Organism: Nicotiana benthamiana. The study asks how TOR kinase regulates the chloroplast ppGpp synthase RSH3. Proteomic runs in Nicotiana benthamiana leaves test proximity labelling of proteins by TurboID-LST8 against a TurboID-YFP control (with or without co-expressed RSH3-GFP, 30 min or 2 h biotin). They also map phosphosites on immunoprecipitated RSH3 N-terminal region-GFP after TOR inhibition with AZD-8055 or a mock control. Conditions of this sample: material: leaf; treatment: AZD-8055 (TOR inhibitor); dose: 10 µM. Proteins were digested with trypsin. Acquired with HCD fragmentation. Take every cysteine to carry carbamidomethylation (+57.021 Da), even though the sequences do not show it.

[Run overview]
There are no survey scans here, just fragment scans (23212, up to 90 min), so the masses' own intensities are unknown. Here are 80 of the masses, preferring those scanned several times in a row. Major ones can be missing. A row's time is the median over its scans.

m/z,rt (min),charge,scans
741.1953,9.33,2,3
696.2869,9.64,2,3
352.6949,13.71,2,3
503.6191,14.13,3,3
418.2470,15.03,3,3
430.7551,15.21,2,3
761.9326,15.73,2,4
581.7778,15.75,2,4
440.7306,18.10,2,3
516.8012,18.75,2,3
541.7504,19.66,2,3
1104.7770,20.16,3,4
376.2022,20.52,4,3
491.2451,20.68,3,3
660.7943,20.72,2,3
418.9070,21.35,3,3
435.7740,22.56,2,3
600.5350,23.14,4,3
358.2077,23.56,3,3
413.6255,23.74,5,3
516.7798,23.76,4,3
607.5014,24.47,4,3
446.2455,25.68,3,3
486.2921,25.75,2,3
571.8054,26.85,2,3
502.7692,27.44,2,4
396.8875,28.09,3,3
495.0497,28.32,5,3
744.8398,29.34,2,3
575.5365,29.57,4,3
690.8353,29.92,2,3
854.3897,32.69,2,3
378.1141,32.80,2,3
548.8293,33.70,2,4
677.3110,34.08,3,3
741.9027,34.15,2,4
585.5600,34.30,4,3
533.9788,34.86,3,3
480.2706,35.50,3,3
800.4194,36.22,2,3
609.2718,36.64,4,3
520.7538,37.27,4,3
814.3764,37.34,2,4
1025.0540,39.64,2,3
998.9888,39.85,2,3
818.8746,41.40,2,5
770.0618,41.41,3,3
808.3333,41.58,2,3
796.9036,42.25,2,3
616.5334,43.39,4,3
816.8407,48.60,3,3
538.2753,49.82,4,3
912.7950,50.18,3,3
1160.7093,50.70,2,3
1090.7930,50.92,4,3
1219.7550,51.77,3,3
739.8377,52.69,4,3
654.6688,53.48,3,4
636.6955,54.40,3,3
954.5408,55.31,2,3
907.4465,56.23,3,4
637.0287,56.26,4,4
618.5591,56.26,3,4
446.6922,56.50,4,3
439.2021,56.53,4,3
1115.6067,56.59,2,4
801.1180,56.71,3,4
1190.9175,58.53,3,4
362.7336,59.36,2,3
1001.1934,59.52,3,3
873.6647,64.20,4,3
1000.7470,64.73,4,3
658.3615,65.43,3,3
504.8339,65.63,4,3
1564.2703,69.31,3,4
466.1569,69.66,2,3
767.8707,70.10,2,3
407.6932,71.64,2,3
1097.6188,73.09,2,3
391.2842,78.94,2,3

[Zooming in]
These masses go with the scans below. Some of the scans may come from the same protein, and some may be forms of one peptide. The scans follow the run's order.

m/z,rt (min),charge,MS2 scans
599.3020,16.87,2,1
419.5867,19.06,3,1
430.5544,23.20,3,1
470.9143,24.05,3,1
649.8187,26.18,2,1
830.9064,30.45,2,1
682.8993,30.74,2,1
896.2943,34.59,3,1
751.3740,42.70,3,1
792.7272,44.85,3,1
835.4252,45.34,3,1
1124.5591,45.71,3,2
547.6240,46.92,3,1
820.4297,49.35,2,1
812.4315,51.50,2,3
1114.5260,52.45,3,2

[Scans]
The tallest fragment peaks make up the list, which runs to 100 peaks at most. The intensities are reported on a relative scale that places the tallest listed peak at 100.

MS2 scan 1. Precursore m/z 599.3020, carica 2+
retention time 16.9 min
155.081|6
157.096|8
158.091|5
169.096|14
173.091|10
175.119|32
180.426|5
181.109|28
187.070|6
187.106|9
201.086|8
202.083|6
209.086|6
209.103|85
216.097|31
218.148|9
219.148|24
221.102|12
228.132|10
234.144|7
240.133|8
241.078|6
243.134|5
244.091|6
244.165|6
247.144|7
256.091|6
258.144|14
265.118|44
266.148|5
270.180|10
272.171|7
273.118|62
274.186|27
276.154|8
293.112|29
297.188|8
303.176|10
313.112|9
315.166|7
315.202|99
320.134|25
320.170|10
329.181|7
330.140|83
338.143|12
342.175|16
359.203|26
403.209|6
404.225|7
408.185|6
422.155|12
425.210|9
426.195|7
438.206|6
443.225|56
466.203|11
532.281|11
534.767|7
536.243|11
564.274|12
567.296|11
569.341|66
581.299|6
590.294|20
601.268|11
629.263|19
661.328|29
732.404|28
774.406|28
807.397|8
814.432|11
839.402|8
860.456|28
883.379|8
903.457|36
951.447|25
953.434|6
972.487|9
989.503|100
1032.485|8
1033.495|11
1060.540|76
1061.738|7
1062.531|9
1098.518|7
Candidate: HAEQYPIPSR
Reliability: 99%
From: Catalase isozyme 1 (CAT-1, P49319, Nicotiana tabacum)
Fragment matches: y1-NH3 = 158.09, y1 = 175.12, a2 = 181.11, b2 = 209.10, b3-H2O = 320.13, b3 = 338.14, y3-NH3 = 342.18, y3 = 359.20, a4 = 438.21, b4 = 466.20, y5 = 569.34, precursor-H2O^2 = 590.29, a5 = 601.27, b5 = 629.26, y6 = 732.40, b7 = 839.40, y7 = 860.46, y8 = 989.50, y9 = 1060.54

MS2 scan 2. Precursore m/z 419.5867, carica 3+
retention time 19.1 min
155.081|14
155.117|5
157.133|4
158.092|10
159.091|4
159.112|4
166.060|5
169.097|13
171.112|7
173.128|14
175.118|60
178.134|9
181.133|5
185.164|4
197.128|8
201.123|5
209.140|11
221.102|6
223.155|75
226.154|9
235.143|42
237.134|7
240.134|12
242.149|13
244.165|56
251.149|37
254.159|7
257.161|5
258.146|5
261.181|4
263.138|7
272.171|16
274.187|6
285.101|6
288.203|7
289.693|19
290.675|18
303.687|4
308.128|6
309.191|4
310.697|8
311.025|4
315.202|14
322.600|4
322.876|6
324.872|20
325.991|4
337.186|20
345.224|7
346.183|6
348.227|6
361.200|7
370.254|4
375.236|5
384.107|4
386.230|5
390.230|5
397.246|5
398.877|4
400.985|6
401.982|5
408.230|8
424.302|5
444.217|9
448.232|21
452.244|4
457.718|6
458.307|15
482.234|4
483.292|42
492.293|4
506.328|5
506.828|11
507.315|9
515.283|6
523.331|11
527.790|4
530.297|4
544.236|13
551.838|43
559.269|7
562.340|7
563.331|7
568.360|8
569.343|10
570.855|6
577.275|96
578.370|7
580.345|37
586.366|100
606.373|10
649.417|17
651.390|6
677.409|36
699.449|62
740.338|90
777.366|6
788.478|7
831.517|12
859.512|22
Candidate: GPPRVVAPPAAPK
Reliability: 99%
From: 30S ribosomal protein S31, chloroplastic (LOC104229391, A0A1U7X1H6, Nicotiana sylvestris)
Fragment matches: b2 = 155.08, y2-H2O = 226.15, int(PAA) = 240.13, y5^2 = 242.15, y2 = 244.17, b5^2 = 254.16, y6^2 = 290.68, b6^2 = 303.69, y3 = 315.20, int(APPA) = 337.19, b4 = 408.23, y5 = 483.29, int(PRVVA) = 523.33, y11^2 = 551.84, y6 = 580.35, b6 = 606.37, a7 = 649.42, y7 = 651.39, b7 = 677.41

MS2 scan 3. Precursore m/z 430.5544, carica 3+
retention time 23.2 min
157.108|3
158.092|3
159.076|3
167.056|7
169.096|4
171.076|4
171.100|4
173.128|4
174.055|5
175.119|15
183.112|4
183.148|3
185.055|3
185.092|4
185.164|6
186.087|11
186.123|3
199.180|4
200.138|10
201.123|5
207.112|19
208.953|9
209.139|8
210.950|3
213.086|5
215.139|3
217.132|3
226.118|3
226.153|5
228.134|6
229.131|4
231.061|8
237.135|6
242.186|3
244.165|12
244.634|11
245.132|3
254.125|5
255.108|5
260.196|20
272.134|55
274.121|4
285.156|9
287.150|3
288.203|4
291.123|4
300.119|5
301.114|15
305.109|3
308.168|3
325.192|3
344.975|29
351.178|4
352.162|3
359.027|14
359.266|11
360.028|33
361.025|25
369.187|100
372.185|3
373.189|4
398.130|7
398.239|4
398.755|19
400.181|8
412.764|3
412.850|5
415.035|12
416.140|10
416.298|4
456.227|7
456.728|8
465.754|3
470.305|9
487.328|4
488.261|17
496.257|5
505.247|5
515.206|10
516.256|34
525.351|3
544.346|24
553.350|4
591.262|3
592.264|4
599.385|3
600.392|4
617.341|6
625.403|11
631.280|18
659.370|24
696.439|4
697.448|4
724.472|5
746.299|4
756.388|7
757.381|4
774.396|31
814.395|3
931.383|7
Candidate: RDPFDDGQVIK
Reliability: 99%
From: 30S ribosomal protein S31, chloroplastic (LOC104229391, A0A1U7X1H6, Nicotiana sylvestris)
Fragment matches: int(GQ-CO) = 158.09, int(DP-CO) = 185.09, int(GQ) = 186.09, int(QV-CO) = 200.14, int(DP) = 213.09, int(QV) = 228.13, int(DD) = 231.06, y2-H2O = 242.19, y4^2 = 244.17, b2-H2O = 254.13, b2-NH3 = 255.11, y2 = 260.20, b2 = 272.13, int(GQV) = 285.16, int(DGQ) = 301.11, b3-H2O = 351.18, b3-NH3 = 352.16, y3 = 359.27, b3 = 369.19, int(GQVI) = 398.24, int(DGQV) = 400.18, int(DDGQ) = 416.14, y4 = 487.33, a4 = 488.26, b4 = 516.26, y5 = 544.35, b5 = 631.28, y6 = 659.37, b6 = 746.30, y7-H2O = 756.39, y7 = 774.40, b8 = 931.38

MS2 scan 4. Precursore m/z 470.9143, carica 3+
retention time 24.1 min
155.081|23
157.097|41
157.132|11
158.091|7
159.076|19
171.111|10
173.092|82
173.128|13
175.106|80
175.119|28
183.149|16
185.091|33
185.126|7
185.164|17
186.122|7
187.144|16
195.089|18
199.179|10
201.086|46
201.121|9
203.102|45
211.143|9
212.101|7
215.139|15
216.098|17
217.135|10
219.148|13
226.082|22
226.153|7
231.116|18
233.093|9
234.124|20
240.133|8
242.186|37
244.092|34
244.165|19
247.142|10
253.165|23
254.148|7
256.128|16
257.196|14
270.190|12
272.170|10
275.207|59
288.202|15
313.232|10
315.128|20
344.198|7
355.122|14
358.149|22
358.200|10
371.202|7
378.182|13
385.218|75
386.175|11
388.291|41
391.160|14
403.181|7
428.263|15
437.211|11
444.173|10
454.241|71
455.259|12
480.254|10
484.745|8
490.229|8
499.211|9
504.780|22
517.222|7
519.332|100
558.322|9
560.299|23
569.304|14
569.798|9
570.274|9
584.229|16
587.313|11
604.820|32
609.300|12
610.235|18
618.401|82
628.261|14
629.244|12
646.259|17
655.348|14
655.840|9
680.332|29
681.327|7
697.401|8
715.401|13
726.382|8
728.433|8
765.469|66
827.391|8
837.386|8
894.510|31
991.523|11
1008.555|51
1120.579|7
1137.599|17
Candidate: TTAENEFVMLKK
Reliability: 99%
From: Keratin, type II cytoskeletal 5 (KRT5, P13647, Homo sapiens) (or a close relative), a common contaminant
Fragment matches: a2 = 175.11, b2-H2O = 185.09, b2 = 203.10, b3-H2O = 256.13, y2-H2O = 257.20, y2 = 275.21, int(AEN) = 315.13, int(VML) = 344.20, int(FVM) = 378.18, y3 = 388.29, int(NEF) = 391.16, b4 = 403.18, int(AENE) = 444.17, int(NEFV) = 490.23, b5-H2O = 499.21, y8^2 = 504.78, b5 = 517.22, y4 = 519.33, y9-H2O^2 = 560.30, y9^2 = 569.30, y10^2 = 604.82, y5 = 618.40, b6-H2O = 628.26, b6-NH3 = 629.24, b6 = 646.26, y11^2 = 655.35, y6 = 765.47, y7 = 894.51, y8-NH3 = 991.52, y8 = 1008.56, y9-NH3 = 1120.58, y9 = 1137.60

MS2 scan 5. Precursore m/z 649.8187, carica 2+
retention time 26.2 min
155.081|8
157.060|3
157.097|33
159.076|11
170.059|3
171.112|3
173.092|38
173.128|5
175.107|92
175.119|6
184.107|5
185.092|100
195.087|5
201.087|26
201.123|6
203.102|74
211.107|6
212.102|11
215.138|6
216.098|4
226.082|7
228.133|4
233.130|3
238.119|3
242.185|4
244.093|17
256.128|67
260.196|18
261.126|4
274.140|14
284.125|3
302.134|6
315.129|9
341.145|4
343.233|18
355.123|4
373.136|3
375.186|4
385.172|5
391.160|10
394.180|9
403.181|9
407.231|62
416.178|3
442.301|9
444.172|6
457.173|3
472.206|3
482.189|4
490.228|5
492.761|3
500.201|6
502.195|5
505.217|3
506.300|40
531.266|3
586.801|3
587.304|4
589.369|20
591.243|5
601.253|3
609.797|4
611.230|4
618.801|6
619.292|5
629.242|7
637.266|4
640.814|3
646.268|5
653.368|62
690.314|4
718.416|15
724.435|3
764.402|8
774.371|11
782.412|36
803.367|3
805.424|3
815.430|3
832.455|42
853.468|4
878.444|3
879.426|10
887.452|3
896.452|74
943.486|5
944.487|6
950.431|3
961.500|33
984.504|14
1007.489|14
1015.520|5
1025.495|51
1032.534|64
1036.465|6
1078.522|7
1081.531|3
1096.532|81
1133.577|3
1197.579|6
Compared with scan 4, this peptide measures about 112.10 Da lighter. Recurring here: that scan's b2, b4 and b6. Shifted by that mass: that scan's y4 to 407.23 (y3 here), y5 to 506.30 (y4 here), y6 to 653.37 (y5 here), y7 to 782.41 (y6 here), y8 to 896.45 (y7 here).
Candidate: TTAENEFVM(ox)LK
Reliability: 99%
From: Keratin, type II cytoskeletal 5 (KRT5, P13647, Homo sapiens) (or a close relative), a common contaminant
Fragment matches: int(TA-H2O) = 155.08, int(TA) = 173.09, a2 = 175.11, b2-H2O = 185.09, int(AE) = 201.09, b2 = 203.10, int(EN-CO) = 216.10, int(EN-H2O) = 226.08, int(M(ox)L-CO) = 233.13, y2-H2O = 242.19, int(EN) = 244.09, b3-H2O = 256.13, y2 = 260.20, int(M(ox)L) = 261.13, b3 = 274.14, int(TAE-H2O) = 284.13, int(TAE) = 302.13, int(AEN) = 315.13, y3-CH4SO = 343.23, int(ENE-H2O) = 355.12, int(ENE) = 373.14, a4 = 375.19, b4-H2O = 385.17, int(NEF) = 391.16, int(FVM(ox)) = 394.18, b4 = 403.18, y3 = 407.23, int(TAEN) = 416.18, y4-CH4SO = 442.30, int(AENE) = 444.17, int(NEFV) = 490.23, b5-NH3 = 500.20, y4 = 506.30, y5-CH4SO = 589.37, b6-NH3 = 629.24, precursor-H2O^2 = 640.81, b6 = 646.27, y5 = 653.37, y6-CH4SO = 718.42, y6-H2O = 764.40, y6 = 782.41, y7-CH4SO = 832.46, y7-H2O = 878.44, y7-NH3 = 879.43, y7 = 896.45, y8-CH4SO = 961.50, y8-H2O = 1007.49, y8 = 1025.50, y9-CH4SO = 1032.53, y9-H2O = 1078.52, y9 = 1096.53, y10-CH4SO = 1133.58, y10 = 1197.58

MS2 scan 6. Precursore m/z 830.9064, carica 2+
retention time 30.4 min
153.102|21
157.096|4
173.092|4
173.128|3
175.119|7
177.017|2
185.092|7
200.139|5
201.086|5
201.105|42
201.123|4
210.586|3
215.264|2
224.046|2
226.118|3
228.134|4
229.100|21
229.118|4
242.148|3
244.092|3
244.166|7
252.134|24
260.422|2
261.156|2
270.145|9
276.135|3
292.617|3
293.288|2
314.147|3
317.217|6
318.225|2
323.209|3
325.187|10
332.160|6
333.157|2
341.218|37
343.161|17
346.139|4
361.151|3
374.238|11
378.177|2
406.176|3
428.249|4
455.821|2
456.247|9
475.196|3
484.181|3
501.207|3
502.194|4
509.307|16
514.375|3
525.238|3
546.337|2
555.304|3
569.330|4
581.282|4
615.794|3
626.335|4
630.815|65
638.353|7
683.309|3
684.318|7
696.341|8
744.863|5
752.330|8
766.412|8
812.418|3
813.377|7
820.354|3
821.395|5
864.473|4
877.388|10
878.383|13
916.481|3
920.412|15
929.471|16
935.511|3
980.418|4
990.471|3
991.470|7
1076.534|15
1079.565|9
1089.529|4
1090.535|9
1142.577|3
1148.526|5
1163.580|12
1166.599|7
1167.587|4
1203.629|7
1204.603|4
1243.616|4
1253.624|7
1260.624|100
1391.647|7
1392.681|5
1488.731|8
Candidate: ATPMPSFYQEPAPPK
Reliability: 99%
From: Uncharacterized protein LOC104246702 isoform X1 (LOC104246702, A0A1U7YPV7, Nicotiana sylvestris)
Fragment matches: int(PS-CO) = 157.10, b2 = 173.09, int(PS) = 185.09, int(PM-CO) = 201.11, int(PM) = 229.10, a3 = 242.15, y2 = 244.17, b3-H2O = 252.13, b3 = 270.15, int(PSF-H2O) = 314.15, y3-H2O = 323.21, int(PSF) = 332.16, y3 = 341.22, y5 = 509.31, y11^2 = 630.82, y6 = 638.35, y12^2 = 696.34, y13^2 = 744.86, y7 = 766.41, b8-H2O = 877.39, y8 = 929.47, y9 = 1076.53, y10 = 1163.58, y11 = 1260.62, y13 = 1488.73

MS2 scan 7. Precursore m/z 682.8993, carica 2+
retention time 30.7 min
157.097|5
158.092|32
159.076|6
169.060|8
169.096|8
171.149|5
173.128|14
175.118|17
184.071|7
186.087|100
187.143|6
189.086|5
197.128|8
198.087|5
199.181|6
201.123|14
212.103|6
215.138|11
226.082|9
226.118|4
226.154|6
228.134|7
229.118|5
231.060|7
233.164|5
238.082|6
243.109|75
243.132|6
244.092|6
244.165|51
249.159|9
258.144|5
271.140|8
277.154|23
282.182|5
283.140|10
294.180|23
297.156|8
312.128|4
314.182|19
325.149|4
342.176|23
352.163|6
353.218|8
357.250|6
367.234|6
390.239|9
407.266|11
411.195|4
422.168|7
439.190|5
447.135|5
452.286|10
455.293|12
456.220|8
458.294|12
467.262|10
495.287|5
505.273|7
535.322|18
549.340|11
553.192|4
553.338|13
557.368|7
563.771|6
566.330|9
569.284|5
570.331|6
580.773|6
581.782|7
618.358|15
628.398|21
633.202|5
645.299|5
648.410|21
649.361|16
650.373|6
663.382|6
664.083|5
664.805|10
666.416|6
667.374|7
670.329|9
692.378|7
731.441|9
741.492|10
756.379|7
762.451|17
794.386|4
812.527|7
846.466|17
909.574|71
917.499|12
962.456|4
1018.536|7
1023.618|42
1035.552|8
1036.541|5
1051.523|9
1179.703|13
Candidate: NAGVNPAIAVTIPK
Reliability: 99%
From: Non-specific lipid-transfer protein 1 (LOC104227019, A0A1U7WJL0, Nicotiana sylvestris)
Fragment matches: int(GV) = 157.10, a2 = 158.09, b2-NH3 = 169.06, int(PA) = 169.10, int(VT-CO) = 173.13, b2 = 186.09, int(TI-CO) = 187.14, int(TI-H2O) = 197.13, int(VT) = 201.12, int(NP) = 212.10, int(TI) = 215.14, b3-NH3 = 226.08, y2-H2O = 226.15, int(AGV) = 228.13, b3 = 243.11, y2 = 244.17, int(GVN) = 271.14, int(PAI) = 282.18, int(NPA) = 283.14, a4 = 314.18, b4-NH3 = 325.15, b4 = 342.18, int(PAIA) = 353.22, y3 = 357.25, b5-NH3 = 439.19, int(PAIAV) = 452.29, y9^2 = 455.29, b5 = 456.22, y4 = 458.29, y11-NH3^2 = 553.34, y5 = 557.37, y6 = 628.40, y7 = 741.49, y8 = 812.53, y9 = 909.57, y10 = 1023.62, y12 = 1179.70

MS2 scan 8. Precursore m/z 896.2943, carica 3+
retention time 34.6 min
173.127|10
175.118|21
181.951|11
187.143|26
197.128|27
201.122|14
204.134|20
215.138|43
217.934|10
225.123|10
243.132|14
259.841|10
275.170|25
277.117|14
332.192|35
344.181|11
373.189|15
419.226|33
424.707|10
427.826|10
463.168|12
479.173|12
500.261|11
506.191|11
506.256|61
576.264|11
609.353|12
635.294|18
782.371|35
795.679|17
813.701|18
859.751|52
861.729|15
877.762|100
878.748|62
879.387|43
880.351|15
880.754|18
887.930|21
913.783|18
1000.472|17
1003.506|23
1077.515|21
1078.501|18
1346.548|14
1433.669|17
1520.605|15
Candidate: unassigned

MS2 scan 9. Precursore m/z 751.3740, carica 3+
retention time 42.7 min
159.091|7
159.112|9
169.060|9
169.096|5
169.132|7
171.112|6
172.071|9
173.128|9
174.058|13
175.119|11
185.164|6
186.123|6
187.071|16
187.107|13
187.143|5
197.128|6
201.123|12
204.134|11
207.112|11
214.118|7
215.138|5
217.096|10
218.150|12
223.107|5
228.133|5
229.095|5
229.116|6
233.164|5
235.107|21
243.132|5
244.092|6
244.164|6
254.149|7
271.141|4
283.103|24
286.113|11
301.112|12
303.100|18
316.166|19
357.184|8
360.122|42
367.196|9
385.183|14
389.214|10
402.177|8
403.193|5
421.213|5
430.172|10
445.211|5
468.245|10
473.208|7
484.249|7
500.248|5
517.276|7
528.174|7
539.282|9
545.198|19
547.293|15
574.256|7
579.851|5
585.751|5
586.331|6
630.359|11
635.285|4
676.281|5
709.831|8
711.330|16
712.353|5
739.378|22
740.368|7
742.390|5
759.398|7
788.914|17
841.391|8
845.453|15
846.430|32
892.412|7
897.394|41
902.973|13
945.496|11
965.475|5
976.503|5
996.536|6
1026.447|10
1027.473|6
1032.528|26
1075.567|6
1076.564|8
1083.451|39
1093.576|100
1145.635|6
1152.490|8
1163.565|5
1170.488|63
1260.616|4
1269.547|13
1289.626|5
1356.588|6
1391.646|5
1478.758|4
Candidate: EGNFDLVGNNVPVFFNRDAK
Reliability: 90%
From: Catalase isozyme 1 (CAT-1, P49319, Nicotiana tabacum)
Fragment matches: b2-H2O = 169.06, b2 = 187.07, y2-NH3 = 201.12, y2 = 218.15, int(VGN) = 271.14, b3-H2O = 283.10, int(GNN) = 286.11, b3 = 301.11, int(VGNN) = 385.18, b4-H2O = 430.17, b5-H2O = 545.20, y9^2 = 547.29, b6 = 676.28, y13^2 = 739.38, y14^2 = 788.91, y15^2 = 845.45, y16^2 = 902.97, y17^2 = 976.50, y8 = 996.54, y9-H2O = 1075.57, y9-NH3 = 1076.56, y9 = 1093.58
Likely interfering peptide: FSVSGEGEGDATYGK [z=2] - y2 = 204.13, b2 = 235.11, y3 = 367.20, y4 = 468.25, y5 = 539.28, y7 = 711.33, y9 = 897.39, y11 = 1083.45, y12 = 1170.49, y14 = 1356.59

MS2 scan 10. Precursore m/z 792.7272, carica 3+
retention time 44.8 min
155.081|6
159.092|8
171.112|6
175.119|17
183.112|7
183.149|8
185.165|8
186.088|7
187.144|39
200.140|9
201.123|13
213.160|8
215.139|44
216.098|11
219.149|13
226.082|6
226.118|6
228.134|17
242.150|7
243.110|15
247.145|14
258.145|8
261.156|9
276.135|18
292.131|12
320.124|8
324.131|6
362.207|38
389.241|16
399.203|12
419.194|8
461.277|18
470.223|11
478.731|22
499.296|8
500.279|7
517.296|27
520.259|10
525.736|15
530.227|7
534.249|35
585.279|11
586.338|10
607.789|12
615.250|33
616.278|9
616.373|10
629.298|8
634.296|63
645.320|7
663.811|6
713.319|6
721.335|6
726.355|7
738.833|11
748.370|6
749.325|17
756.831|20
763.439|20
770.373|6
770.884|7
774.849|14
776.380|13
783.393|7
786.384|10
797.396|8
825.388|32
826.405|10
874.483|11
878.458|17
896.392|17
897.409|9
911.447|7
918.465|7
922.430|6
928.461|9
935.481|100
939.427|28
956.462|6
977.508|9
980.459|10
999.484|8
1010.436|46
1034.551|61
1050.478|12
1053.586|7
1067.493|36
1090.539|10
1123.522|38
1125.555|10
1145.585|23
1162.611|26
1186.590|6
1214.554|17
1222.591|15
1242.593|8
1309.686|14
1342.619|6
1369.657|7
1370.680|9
Candidate: YQAHDPLNQFQVGDFVQLEK
Reliability: 99%
From: Small ribosomal subunit protein uS17c (LOC107815349, A0A1S4C661, Nicotiana tabacum)
Fragment matches: y2-H2O = 258.15, b2 = 292.13, int(GDF) = 320.12, int(AHD) = 324.13, y3 = 389.24, int(VGDF) = 419.19, b8^2 = 470.22, y4-H2O = 499.30, y4-NH3 = 500.28, y4 = 517.30, b9-NH3^2 = 525.74, b9^2 = 534.25, b10^2 = 607.79, b5 = 615.25, y5 = 616.37, b12^2 = 721.34, y6 = 763.44, y13^2 = 776.38, a7 = 797.40, b7 = 825.39, y7 = 878.46, y8-NH3 = 918.47, y8 = 935.48, b8 = 939.43, y9 = 1034.55, b9-NH3 = 1050.48, b9 = 1067.49, y10-NH3 = 1145.59, y10 = 1162.61, b10 = 1214.55, y11 = 1309.69, b11 = 1342.62

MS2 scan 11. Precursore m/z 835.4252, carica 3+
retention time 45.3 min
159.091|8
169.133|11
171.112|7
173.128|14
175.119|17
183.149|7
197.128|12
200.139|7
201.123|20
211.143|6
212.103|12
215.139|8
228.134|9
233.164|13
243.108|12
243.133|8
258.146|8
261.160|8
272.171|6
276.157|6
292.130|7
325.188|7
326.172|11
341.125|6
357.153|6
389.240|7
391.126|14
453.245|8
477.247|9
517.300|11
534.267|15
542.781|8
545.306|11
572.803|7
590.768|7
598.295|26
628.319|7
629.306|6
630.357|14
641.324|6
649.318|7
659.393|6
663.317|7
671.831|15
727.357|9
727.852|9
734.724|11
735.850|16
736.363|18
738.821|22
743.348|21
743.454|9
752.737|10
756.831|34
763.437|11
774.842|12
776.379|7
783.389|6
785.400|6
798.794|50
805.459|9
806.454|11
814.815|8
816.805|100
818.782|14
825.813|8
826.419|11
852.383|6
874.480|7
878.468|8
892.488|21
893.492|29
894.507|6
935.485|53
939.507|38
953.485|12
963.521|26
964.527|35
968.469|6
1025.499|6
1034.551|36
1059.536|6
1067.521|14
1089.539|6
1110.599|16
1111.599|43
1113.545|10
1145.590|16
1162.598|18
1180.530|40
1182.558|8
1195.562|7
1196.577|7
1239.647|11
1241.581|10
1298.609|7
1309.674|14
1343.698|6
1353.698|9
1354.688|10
Against scan 10, this peptide measures about 128.09 Da heavier. Recurring here: that scan's y4, y6, y7, y8, y9, y10, y11 and y13^2. Moved by the same mass, divided by the ion's charge: that scan's b5 to 743.35 (b6 here), b7 to 953.49 (b8 here), b8 to 1067.52 (b9 here), b8^2 to 534.27 (b9^2 here), b9^2 to 598.30 (b10^2 here).
Candidate: KYQAHDPLNQFQVGDFVQLEK
Reliability: 99%
From: Small ribosomal subunit protein uS17c (LOC107815349, A0A1S4C661, Nicotiana tabacum)
Fragment matches: y2-H2O = 258.15, y2 = 276.16, int(PLN) = 325.19, int(DPL) = 326.17, y3 = 389.24, int(PLNQ) = 453.25, b8^2 = 477.25, y4 = 517.30, b9^2 = 534.27, y10-H2O^2 = 572.80, b10^2 = 598.30, b5 = 628.32, b11-NH3^2 = 663.32, b11^2 = 671.83, b12-NH3^2 = 727.36, b12^2 = 735.85, b6 = 743.35, y6 = 763.44, y13^2 = 776.38, b13^2 = 785.40, y7 = 878.47, y8 = 935.49, b8 = 953.49, y9 = 1034.55, b9 = 1067.52, y10-NH3 = 1145.59, y10 = 1162.60, y11 = 1309.67

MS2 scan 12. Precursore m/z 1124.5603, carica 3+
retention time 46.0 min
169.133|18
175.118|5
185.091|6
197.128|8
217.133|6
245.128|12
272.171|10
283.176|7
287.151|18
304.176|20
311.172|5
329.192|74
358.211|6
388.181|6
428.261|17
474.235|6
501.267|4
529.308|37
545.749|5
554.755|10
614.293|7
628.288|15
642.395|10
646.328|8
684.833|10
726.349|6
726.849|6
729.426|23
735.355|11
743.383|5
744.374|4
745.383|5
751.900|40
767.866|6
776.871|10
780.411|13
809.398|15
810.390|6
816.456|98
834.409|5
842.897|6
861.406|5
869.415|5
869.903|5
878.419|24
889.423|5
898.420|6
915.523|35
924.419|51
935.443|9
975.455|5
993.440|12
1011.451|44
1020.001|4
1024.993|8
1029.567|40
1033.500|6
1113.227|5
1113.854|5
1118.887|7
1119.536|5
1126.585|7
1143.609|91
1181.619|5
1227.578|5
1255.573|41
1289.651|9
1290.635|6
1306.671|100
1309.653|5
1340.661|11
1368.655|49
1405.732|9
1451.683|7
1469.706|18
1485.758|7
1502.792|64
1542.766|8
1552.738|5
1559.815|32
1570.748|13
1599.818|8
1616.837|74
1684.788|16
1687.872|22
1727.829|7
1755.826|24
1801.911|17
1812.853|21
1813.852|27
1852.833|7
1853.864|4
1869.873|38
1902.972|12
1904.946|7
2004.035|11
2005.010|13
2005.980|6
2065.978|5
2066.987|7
Candidate: FRPSSAYDSPFLTTNAGGPVYNNVSSLTVGPR
Reliability: 99%
From: Catalase isozyme 1 (CAT-1, P49319, Nicotiana tabacum)
Fragment matches: int(PV-CO) = 169.13, y1 = 175.12, int(PS) = 185.09, int(PV) = 197.13, int(PF-CO) = 217.13, int(PF) = 245.13, y2 = 272.17, b2-NH3 = 287.15, b2 = 304.18, int(GGPV) = 311.17, y3 = 329.19, int(PFL) = 358.21, int(TTNA) = 388.18, y4 = 428.26, int(PVYN) = 474.24, y5 = 529.31, b10-H2O^2 = 545.75, b10^2 = 554.76, b11^2 = 628.29, y6 = 642.40, b6 = 646.33, b12^2 = 684.83, b13-H2O^2 = 726.35, b13-NH3^2 = 726.85, y7 = 729.43, b13^2 = 735.36, y14-NH3^2 = 743.38, y14^2 = 751.90, b14-H2O^2 = 776.87, y15^2 = 780.41, b7 = 809.40, y8 = 816.46, b15^2 = 842.90, b16-H2O^2 = 869.42, b16-NH3^2 = 869.90, b16^2 = 878.42, b17-NH3^2 = 898.42, y9 = 915.52, b8 = 924.42, b18^2 = 935.44, b19-NH3^2 = 975.46, b9-H2O = 993.44, b9 = 1011.45, b20-NH3^2 = 1024.99, y10 = 1029.57, b20^2 = 1033.50, precursor-NH3^3 = 1118.89, y11-NH3 = 1126.59, y11 = 1143.61, a11 = 1227.58, b11 = 1255.57, y12-NH3 = 1289.65, y12 = 1306.67, a12 = 1340.66, b12 = 1368.66, y13 = 1405.73, b13-H2O = 1451.68, b13 = 1469.71, y14-NH3 = 1485.76, y14 = 1502.79, b14-H2O = 1552.74, y15 = 1559.82, b14 = 1570.75, y16-NH3 = 1599.82, y16 = 1616.84, b15 = 1684.79, y17 = 1687.87, a16 = 1727.83, b16 = 1755.83, y18 = 1801.91, b17 = 1812.85, b17 isotope = 1813.85, b18-NH3 = 1852.83, b18 = 1869.87, y19 = 1902.97, b20 = 2065.98, b20 isotope = 2066.99

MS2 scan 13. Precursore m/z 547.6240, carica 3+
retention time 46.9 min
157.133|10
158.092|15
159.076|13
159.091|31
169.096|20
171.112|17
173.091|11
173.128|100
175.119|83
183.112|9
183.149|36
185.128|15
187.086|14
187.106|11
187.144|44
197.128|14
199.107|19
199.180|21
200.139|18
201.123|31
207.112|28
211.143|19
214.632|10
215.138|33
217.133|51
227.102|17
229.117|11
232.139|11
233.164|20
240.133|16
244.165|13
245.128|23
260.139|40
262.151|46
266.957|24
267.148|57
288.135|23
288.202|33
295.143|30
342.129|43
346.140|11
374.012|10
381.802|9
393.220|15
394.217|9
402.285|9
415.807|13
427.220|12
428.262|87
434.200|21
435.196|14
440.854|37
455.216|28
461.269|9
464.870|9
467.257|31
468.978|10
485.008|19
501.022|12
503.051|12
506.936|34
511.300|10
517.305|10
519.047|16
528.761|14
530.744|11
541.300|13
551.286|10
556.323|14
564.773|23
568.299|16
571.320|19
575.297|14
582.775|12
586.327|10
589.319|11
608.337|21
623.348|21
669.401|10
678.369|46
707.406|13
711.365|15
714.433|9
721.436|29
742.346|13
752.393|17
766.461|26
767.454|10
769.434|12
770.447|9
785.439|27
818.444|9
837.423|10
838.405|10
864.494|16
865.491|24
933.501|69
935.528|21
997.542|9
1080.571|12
Candidate: TWPEDILPLM(ox)PVGR with an M+1 precursor
Reliability: 99%
From: Catalase isozyme 1 (CAT-1, P49319, Nicotiana tabacum)
Fragment matches: y1-NH3 = 158.09, immonium W = 159.09, y1 = 175.12, y4^2 = 214.63, y2 = 232.14, a2 = 260.14, b2 = 288.14, y7^2 = 393.22, y4 = 428.26, y5-CH4SO = 511.30, y5 = 575.30, y7-CH4SO = 721.44, b6 = 742.35, y7 = 785.44, b7-H2O = 837.42

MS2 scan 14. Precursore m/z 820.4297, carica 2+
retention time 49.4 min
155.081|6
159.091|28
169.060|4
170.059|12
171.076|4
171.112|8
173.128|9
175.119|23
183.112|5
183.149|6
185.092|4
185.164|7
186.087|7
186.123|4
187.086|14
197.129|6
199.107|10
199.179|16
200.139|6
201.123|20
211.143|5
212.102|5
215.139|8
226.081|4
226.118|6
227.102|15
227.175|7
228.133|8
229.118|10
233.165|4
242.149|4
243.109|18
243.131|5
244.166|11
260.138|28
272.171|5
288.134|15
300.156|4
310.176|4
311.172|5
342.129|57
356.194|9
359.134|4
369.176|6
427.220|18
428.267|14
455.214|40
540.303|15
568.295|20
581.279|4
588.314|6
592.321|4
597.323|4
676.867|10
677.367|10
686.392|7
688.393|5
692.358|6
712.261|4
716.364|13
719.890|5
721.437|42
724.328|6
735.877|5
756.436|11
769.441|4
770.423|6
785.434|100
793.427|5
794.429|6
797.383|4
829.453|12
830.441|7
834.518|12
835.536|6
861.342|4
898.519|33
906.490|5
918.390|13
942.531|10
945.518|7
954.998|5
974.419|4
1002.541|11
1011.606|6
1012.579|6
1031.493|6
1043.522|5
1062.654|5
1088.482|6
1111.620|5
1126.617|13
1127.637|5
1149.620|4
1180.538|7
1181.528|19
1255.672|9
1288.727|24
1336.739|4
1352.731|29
Candidate: TWPEDILPLM(ox)PVGR
Reliability: 99%
From: Catalase isozyme 1 (CAT-1, P49319, Nicotiana tabacum)
Fragment matches: immonium W = 159.09, y1 = 175.12, a2 = 260.14, b2 = 288.13, int(PED) = 342.13, y4 = 428.27, int(PEDI) = 455.21, int(PEDIL) = 568.30, y12^2 = 676.87, y12^2 isotope = 677.37, y7-CH4SO = 721.44, b6-H2O = 724.33, y7 = 785.43, y8-CH4SO = 834.52, y8 = 898.52, y9 = 1011.61, y10 = 1126.62, y11 = 1255.67, y12-CH4SO = 1288.73, y12 = 1352.73

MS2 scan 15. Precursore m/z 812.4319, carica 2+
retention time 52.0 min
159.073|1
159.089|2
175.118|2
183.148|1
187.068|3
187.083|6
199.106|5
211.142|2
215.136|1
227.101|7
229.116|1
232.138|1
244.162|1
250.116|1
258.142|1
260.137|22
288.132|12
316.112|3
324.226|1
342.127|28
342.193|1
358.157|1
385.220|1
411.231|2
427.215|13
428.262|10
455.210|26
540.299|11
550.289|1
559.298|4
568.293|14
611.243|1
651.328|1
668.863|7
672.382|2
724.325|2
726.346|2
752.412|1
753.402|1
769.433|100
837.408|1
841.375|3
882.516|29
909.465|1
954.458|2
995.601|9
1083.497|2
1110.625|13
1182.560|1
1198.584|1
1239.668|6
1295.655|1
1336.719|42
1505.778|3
Relative to scan 14, the neutral mass is about 16.00 Da lighter. Shared peaks include scan 14's b2, y1 and y4. Shifted by that mass: scan 14's y7 to 769.43, y8 to 882.52, y9 to 995.60, y10 to 1110.63, y11 to 1239.67.
Candidate: TWPEDILPLMPVGR
Reliability: 99%
From: Catalase isozyme 1 (CAT-1, P49319, Nicotiana tabacum)
Fragment matches: immonium W = 159.09, y1 = 175.12, int(LP-CO) = 183.15, int(PE-CO) = 199.11, int(LP) = 211.14, int(PE) = 227.10, int(DI) = 229.12, y2 = 232.14, a2 = 260.14, b2 = 288.13, int(ILP) = 324.23, int(PED) = 342.13, int(EDI) = 358.16, y7^2 = 385.22, y4-NH3 = 411.23, y4 = 428.26, int(PEDI) = 455.21, y5 = 559.30, int(PEDIL) = 568.29, b5-H2O = 611.24, y12^2 = 668.86, y6 = 672.38, b6-H2O = 724.33, y7-NH3 = 752.41, y7 = 769.43, b7-H2O = 837.41, y8 = 882.52, y9 = 995.60, y10 = 1110.63, y11 = 1239.67, y12 = 1336.72, y13-NH3 = 1505.78

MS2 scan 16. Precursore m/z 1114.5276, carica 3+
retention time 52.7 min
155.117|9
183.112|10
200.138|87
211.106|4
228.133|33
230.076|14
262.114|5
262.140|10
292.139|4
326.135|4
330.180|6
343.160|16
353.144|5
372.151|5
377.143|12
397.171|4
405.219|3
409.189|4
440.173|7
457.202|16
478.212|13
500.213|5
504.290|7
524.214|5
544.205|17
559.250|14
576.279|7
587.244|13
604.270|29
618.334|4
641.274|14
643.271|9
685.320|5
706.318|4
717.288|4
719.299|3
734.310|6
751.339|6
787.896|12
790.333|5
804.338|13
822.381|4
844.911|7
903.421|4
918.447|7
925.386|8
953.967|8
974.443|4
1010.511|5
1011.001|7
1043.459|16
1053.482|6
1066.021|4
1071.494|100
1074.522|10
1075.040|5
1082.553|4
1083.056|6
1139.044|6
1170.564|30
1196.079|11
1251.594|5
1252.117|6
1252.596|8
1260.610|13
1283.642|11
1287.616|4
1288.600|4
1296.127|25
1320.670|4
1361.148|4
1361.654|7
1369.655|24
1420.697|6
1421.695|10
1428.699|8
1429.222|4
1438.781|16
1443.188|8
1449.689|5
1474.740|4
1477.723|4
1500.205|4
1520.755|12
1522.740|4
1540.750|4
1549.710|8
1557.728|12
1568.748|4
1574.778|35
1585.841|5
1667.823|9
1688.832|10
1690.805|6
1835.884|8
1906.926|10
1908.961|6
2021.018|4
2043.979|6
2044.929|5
Candidate: NIDNFFAENEQLAFNPGHIVPGLYYSEDK
Reliability: 99%
From: Catalase isozyme 1 (CAT-1, P49319, Nicotiana tabacum)
Fragment matches: a2 = 200.14, b2-NH3 = 211.11, b2 = 228.13, int(DN) = 230.08, y2 = 262.14, int(PGH) = 292.14, b3-NH3 = 326.14, b3 = 343.16, int(NEQ) = 372.15, int(DNF) = 377.14, int(PGHI) = 405.22, int(NFF) = 409.19, b4-NH3 = 440.17, b4 = 457.20, y4 = 478.21, int(PGHIV) = 504.29, int(DNFF) = 524.21, a5 = 576.28, b5-NH3 = 587.24, b5 = 604.27, y5 = 641.27, b6-NH3 = 734.31, b6 = 751.34, y14^2 = 787.90, y6 = 804.34, b7 = 822.38, y15^2 = 844.91, y16^2 = 918.45, y17^2 = 953.97, y8 = 974.44, y18^2 = 1010.51, y9-H2O = 1053.48, y19-NH3^2 = 1066.02, y9 = 1071.49, y10 = 1170.56, y21^2 = 1196.08, y22-H2O^2 = 1251.59, y22^2 = 1260.61, y11 = 1283.64, y23-NH3^2 = 1287.62, y23^2 = 1296.13, y24-NH3^2 = 1361.15, y24-NH3^2 isotope = 1361.65, y24^2 = 1369.66, y12 = 1420.70, y12 isotope = 1421.70, y25^2 = 1443.19, y13 = 1477.72, y26^2 = 1500.21, y27^2 = 1557.73, y14 = 1574.78, y15 = 1688.83, y16 = 1835.88, y17 = 1906.93

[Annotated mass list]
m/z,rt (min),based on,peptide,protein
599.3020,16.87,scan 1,HAEQYPIPSR,CAT-1
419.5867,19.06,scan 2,GPPRVVAPPAAPK,"30S ribosomal protein S31, chloroplastic (A0A1U7X1H6)"
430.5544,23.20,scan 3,RDPFDDGQVIK,"30S ribosomal protein S31, chloroplastic (A0A1U7X1H6)"
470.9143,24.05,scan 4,TTAENEFVMLKK,"KRT5 of Homo sapiens (or a close relative), a contaminant"
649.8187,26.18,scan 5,TTAENEFVM(ox)LK,"KRT5 of Homo sapiens (or a close relative), a contaminant"
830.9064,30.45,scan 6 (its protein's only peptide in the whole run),ATPMPSFYQEPAPPK,Uncharacterized protein LOC104246702 isoform X1 (A0A1U7YPV7) (rests on one peptide)
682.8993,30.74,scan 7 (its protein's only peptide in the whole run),NAGVNPAIAVTIPK,Non-specific lipid-transfer protein 1 (A0A1U7WJL0) (rests on one peptide)
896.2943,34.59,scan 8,unknown,-
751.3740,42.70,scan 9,EGNFDLVGNNVPVFFNRDAK,CAT-1
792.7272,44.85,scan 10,YQAHDPLNQFQVGDFVQLEK,Small ribosomal subunit protein uS17c (A0A1S4C661)
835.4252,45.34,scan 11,KYQAHDPLNQFQVGDFVQLEK,Small ribosomal subunit protein uS17c (A0A1S4C661)
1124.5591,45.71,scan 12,FRPSSAYDSPFLTTNAGGPVYNNVSSLTVGPR,CAT-1
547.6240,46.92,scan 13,TWPEDILPLM(ox)PVGR with an M+1 precursor,CAT-1
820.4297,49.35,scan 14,TWPEDILPLM(ox)PVGR,CAT-1
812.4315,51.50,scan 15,TWPEDILPLMPVGR,CAT-1
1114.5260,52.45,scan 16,NIDNFFAENEQLAFNPGHIVPGLYYSEDK,CAT-1

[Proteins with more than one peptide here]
- Scans 1, 9, 12, 13, 14, 15 and 16: 5 peptides of Catalase isozyme 1 (CAT-1, P49319, Nicotiana tabacum). These scans cover residues 6-37, 130-149, 292-305, 311-339 and 402-411 of its 492 residues.
- Scans 2 and 3: 2 peptides of 30S ribosomal protein S31, chloroplastic (LOC104229391, A0A1U7X1H6, Nicotiana sylvestris). These scans cover residues 86-109 of its 114 residues.
- Scans 4 and 5: 2 peptides of Keratin, type II cytoskeletal 5 (KRT5, P13647, Homo sapiens), a common contaminant. These scans cover residues 266-277 of its 590 residues.
- Scans 10 and 11: 2 peptides of Small ribosomal subunit protein uS17c (LOC107815349, A0A1S4C661, Nicotiana tabacum). These scans cover residues 96-116 of its 158 residues.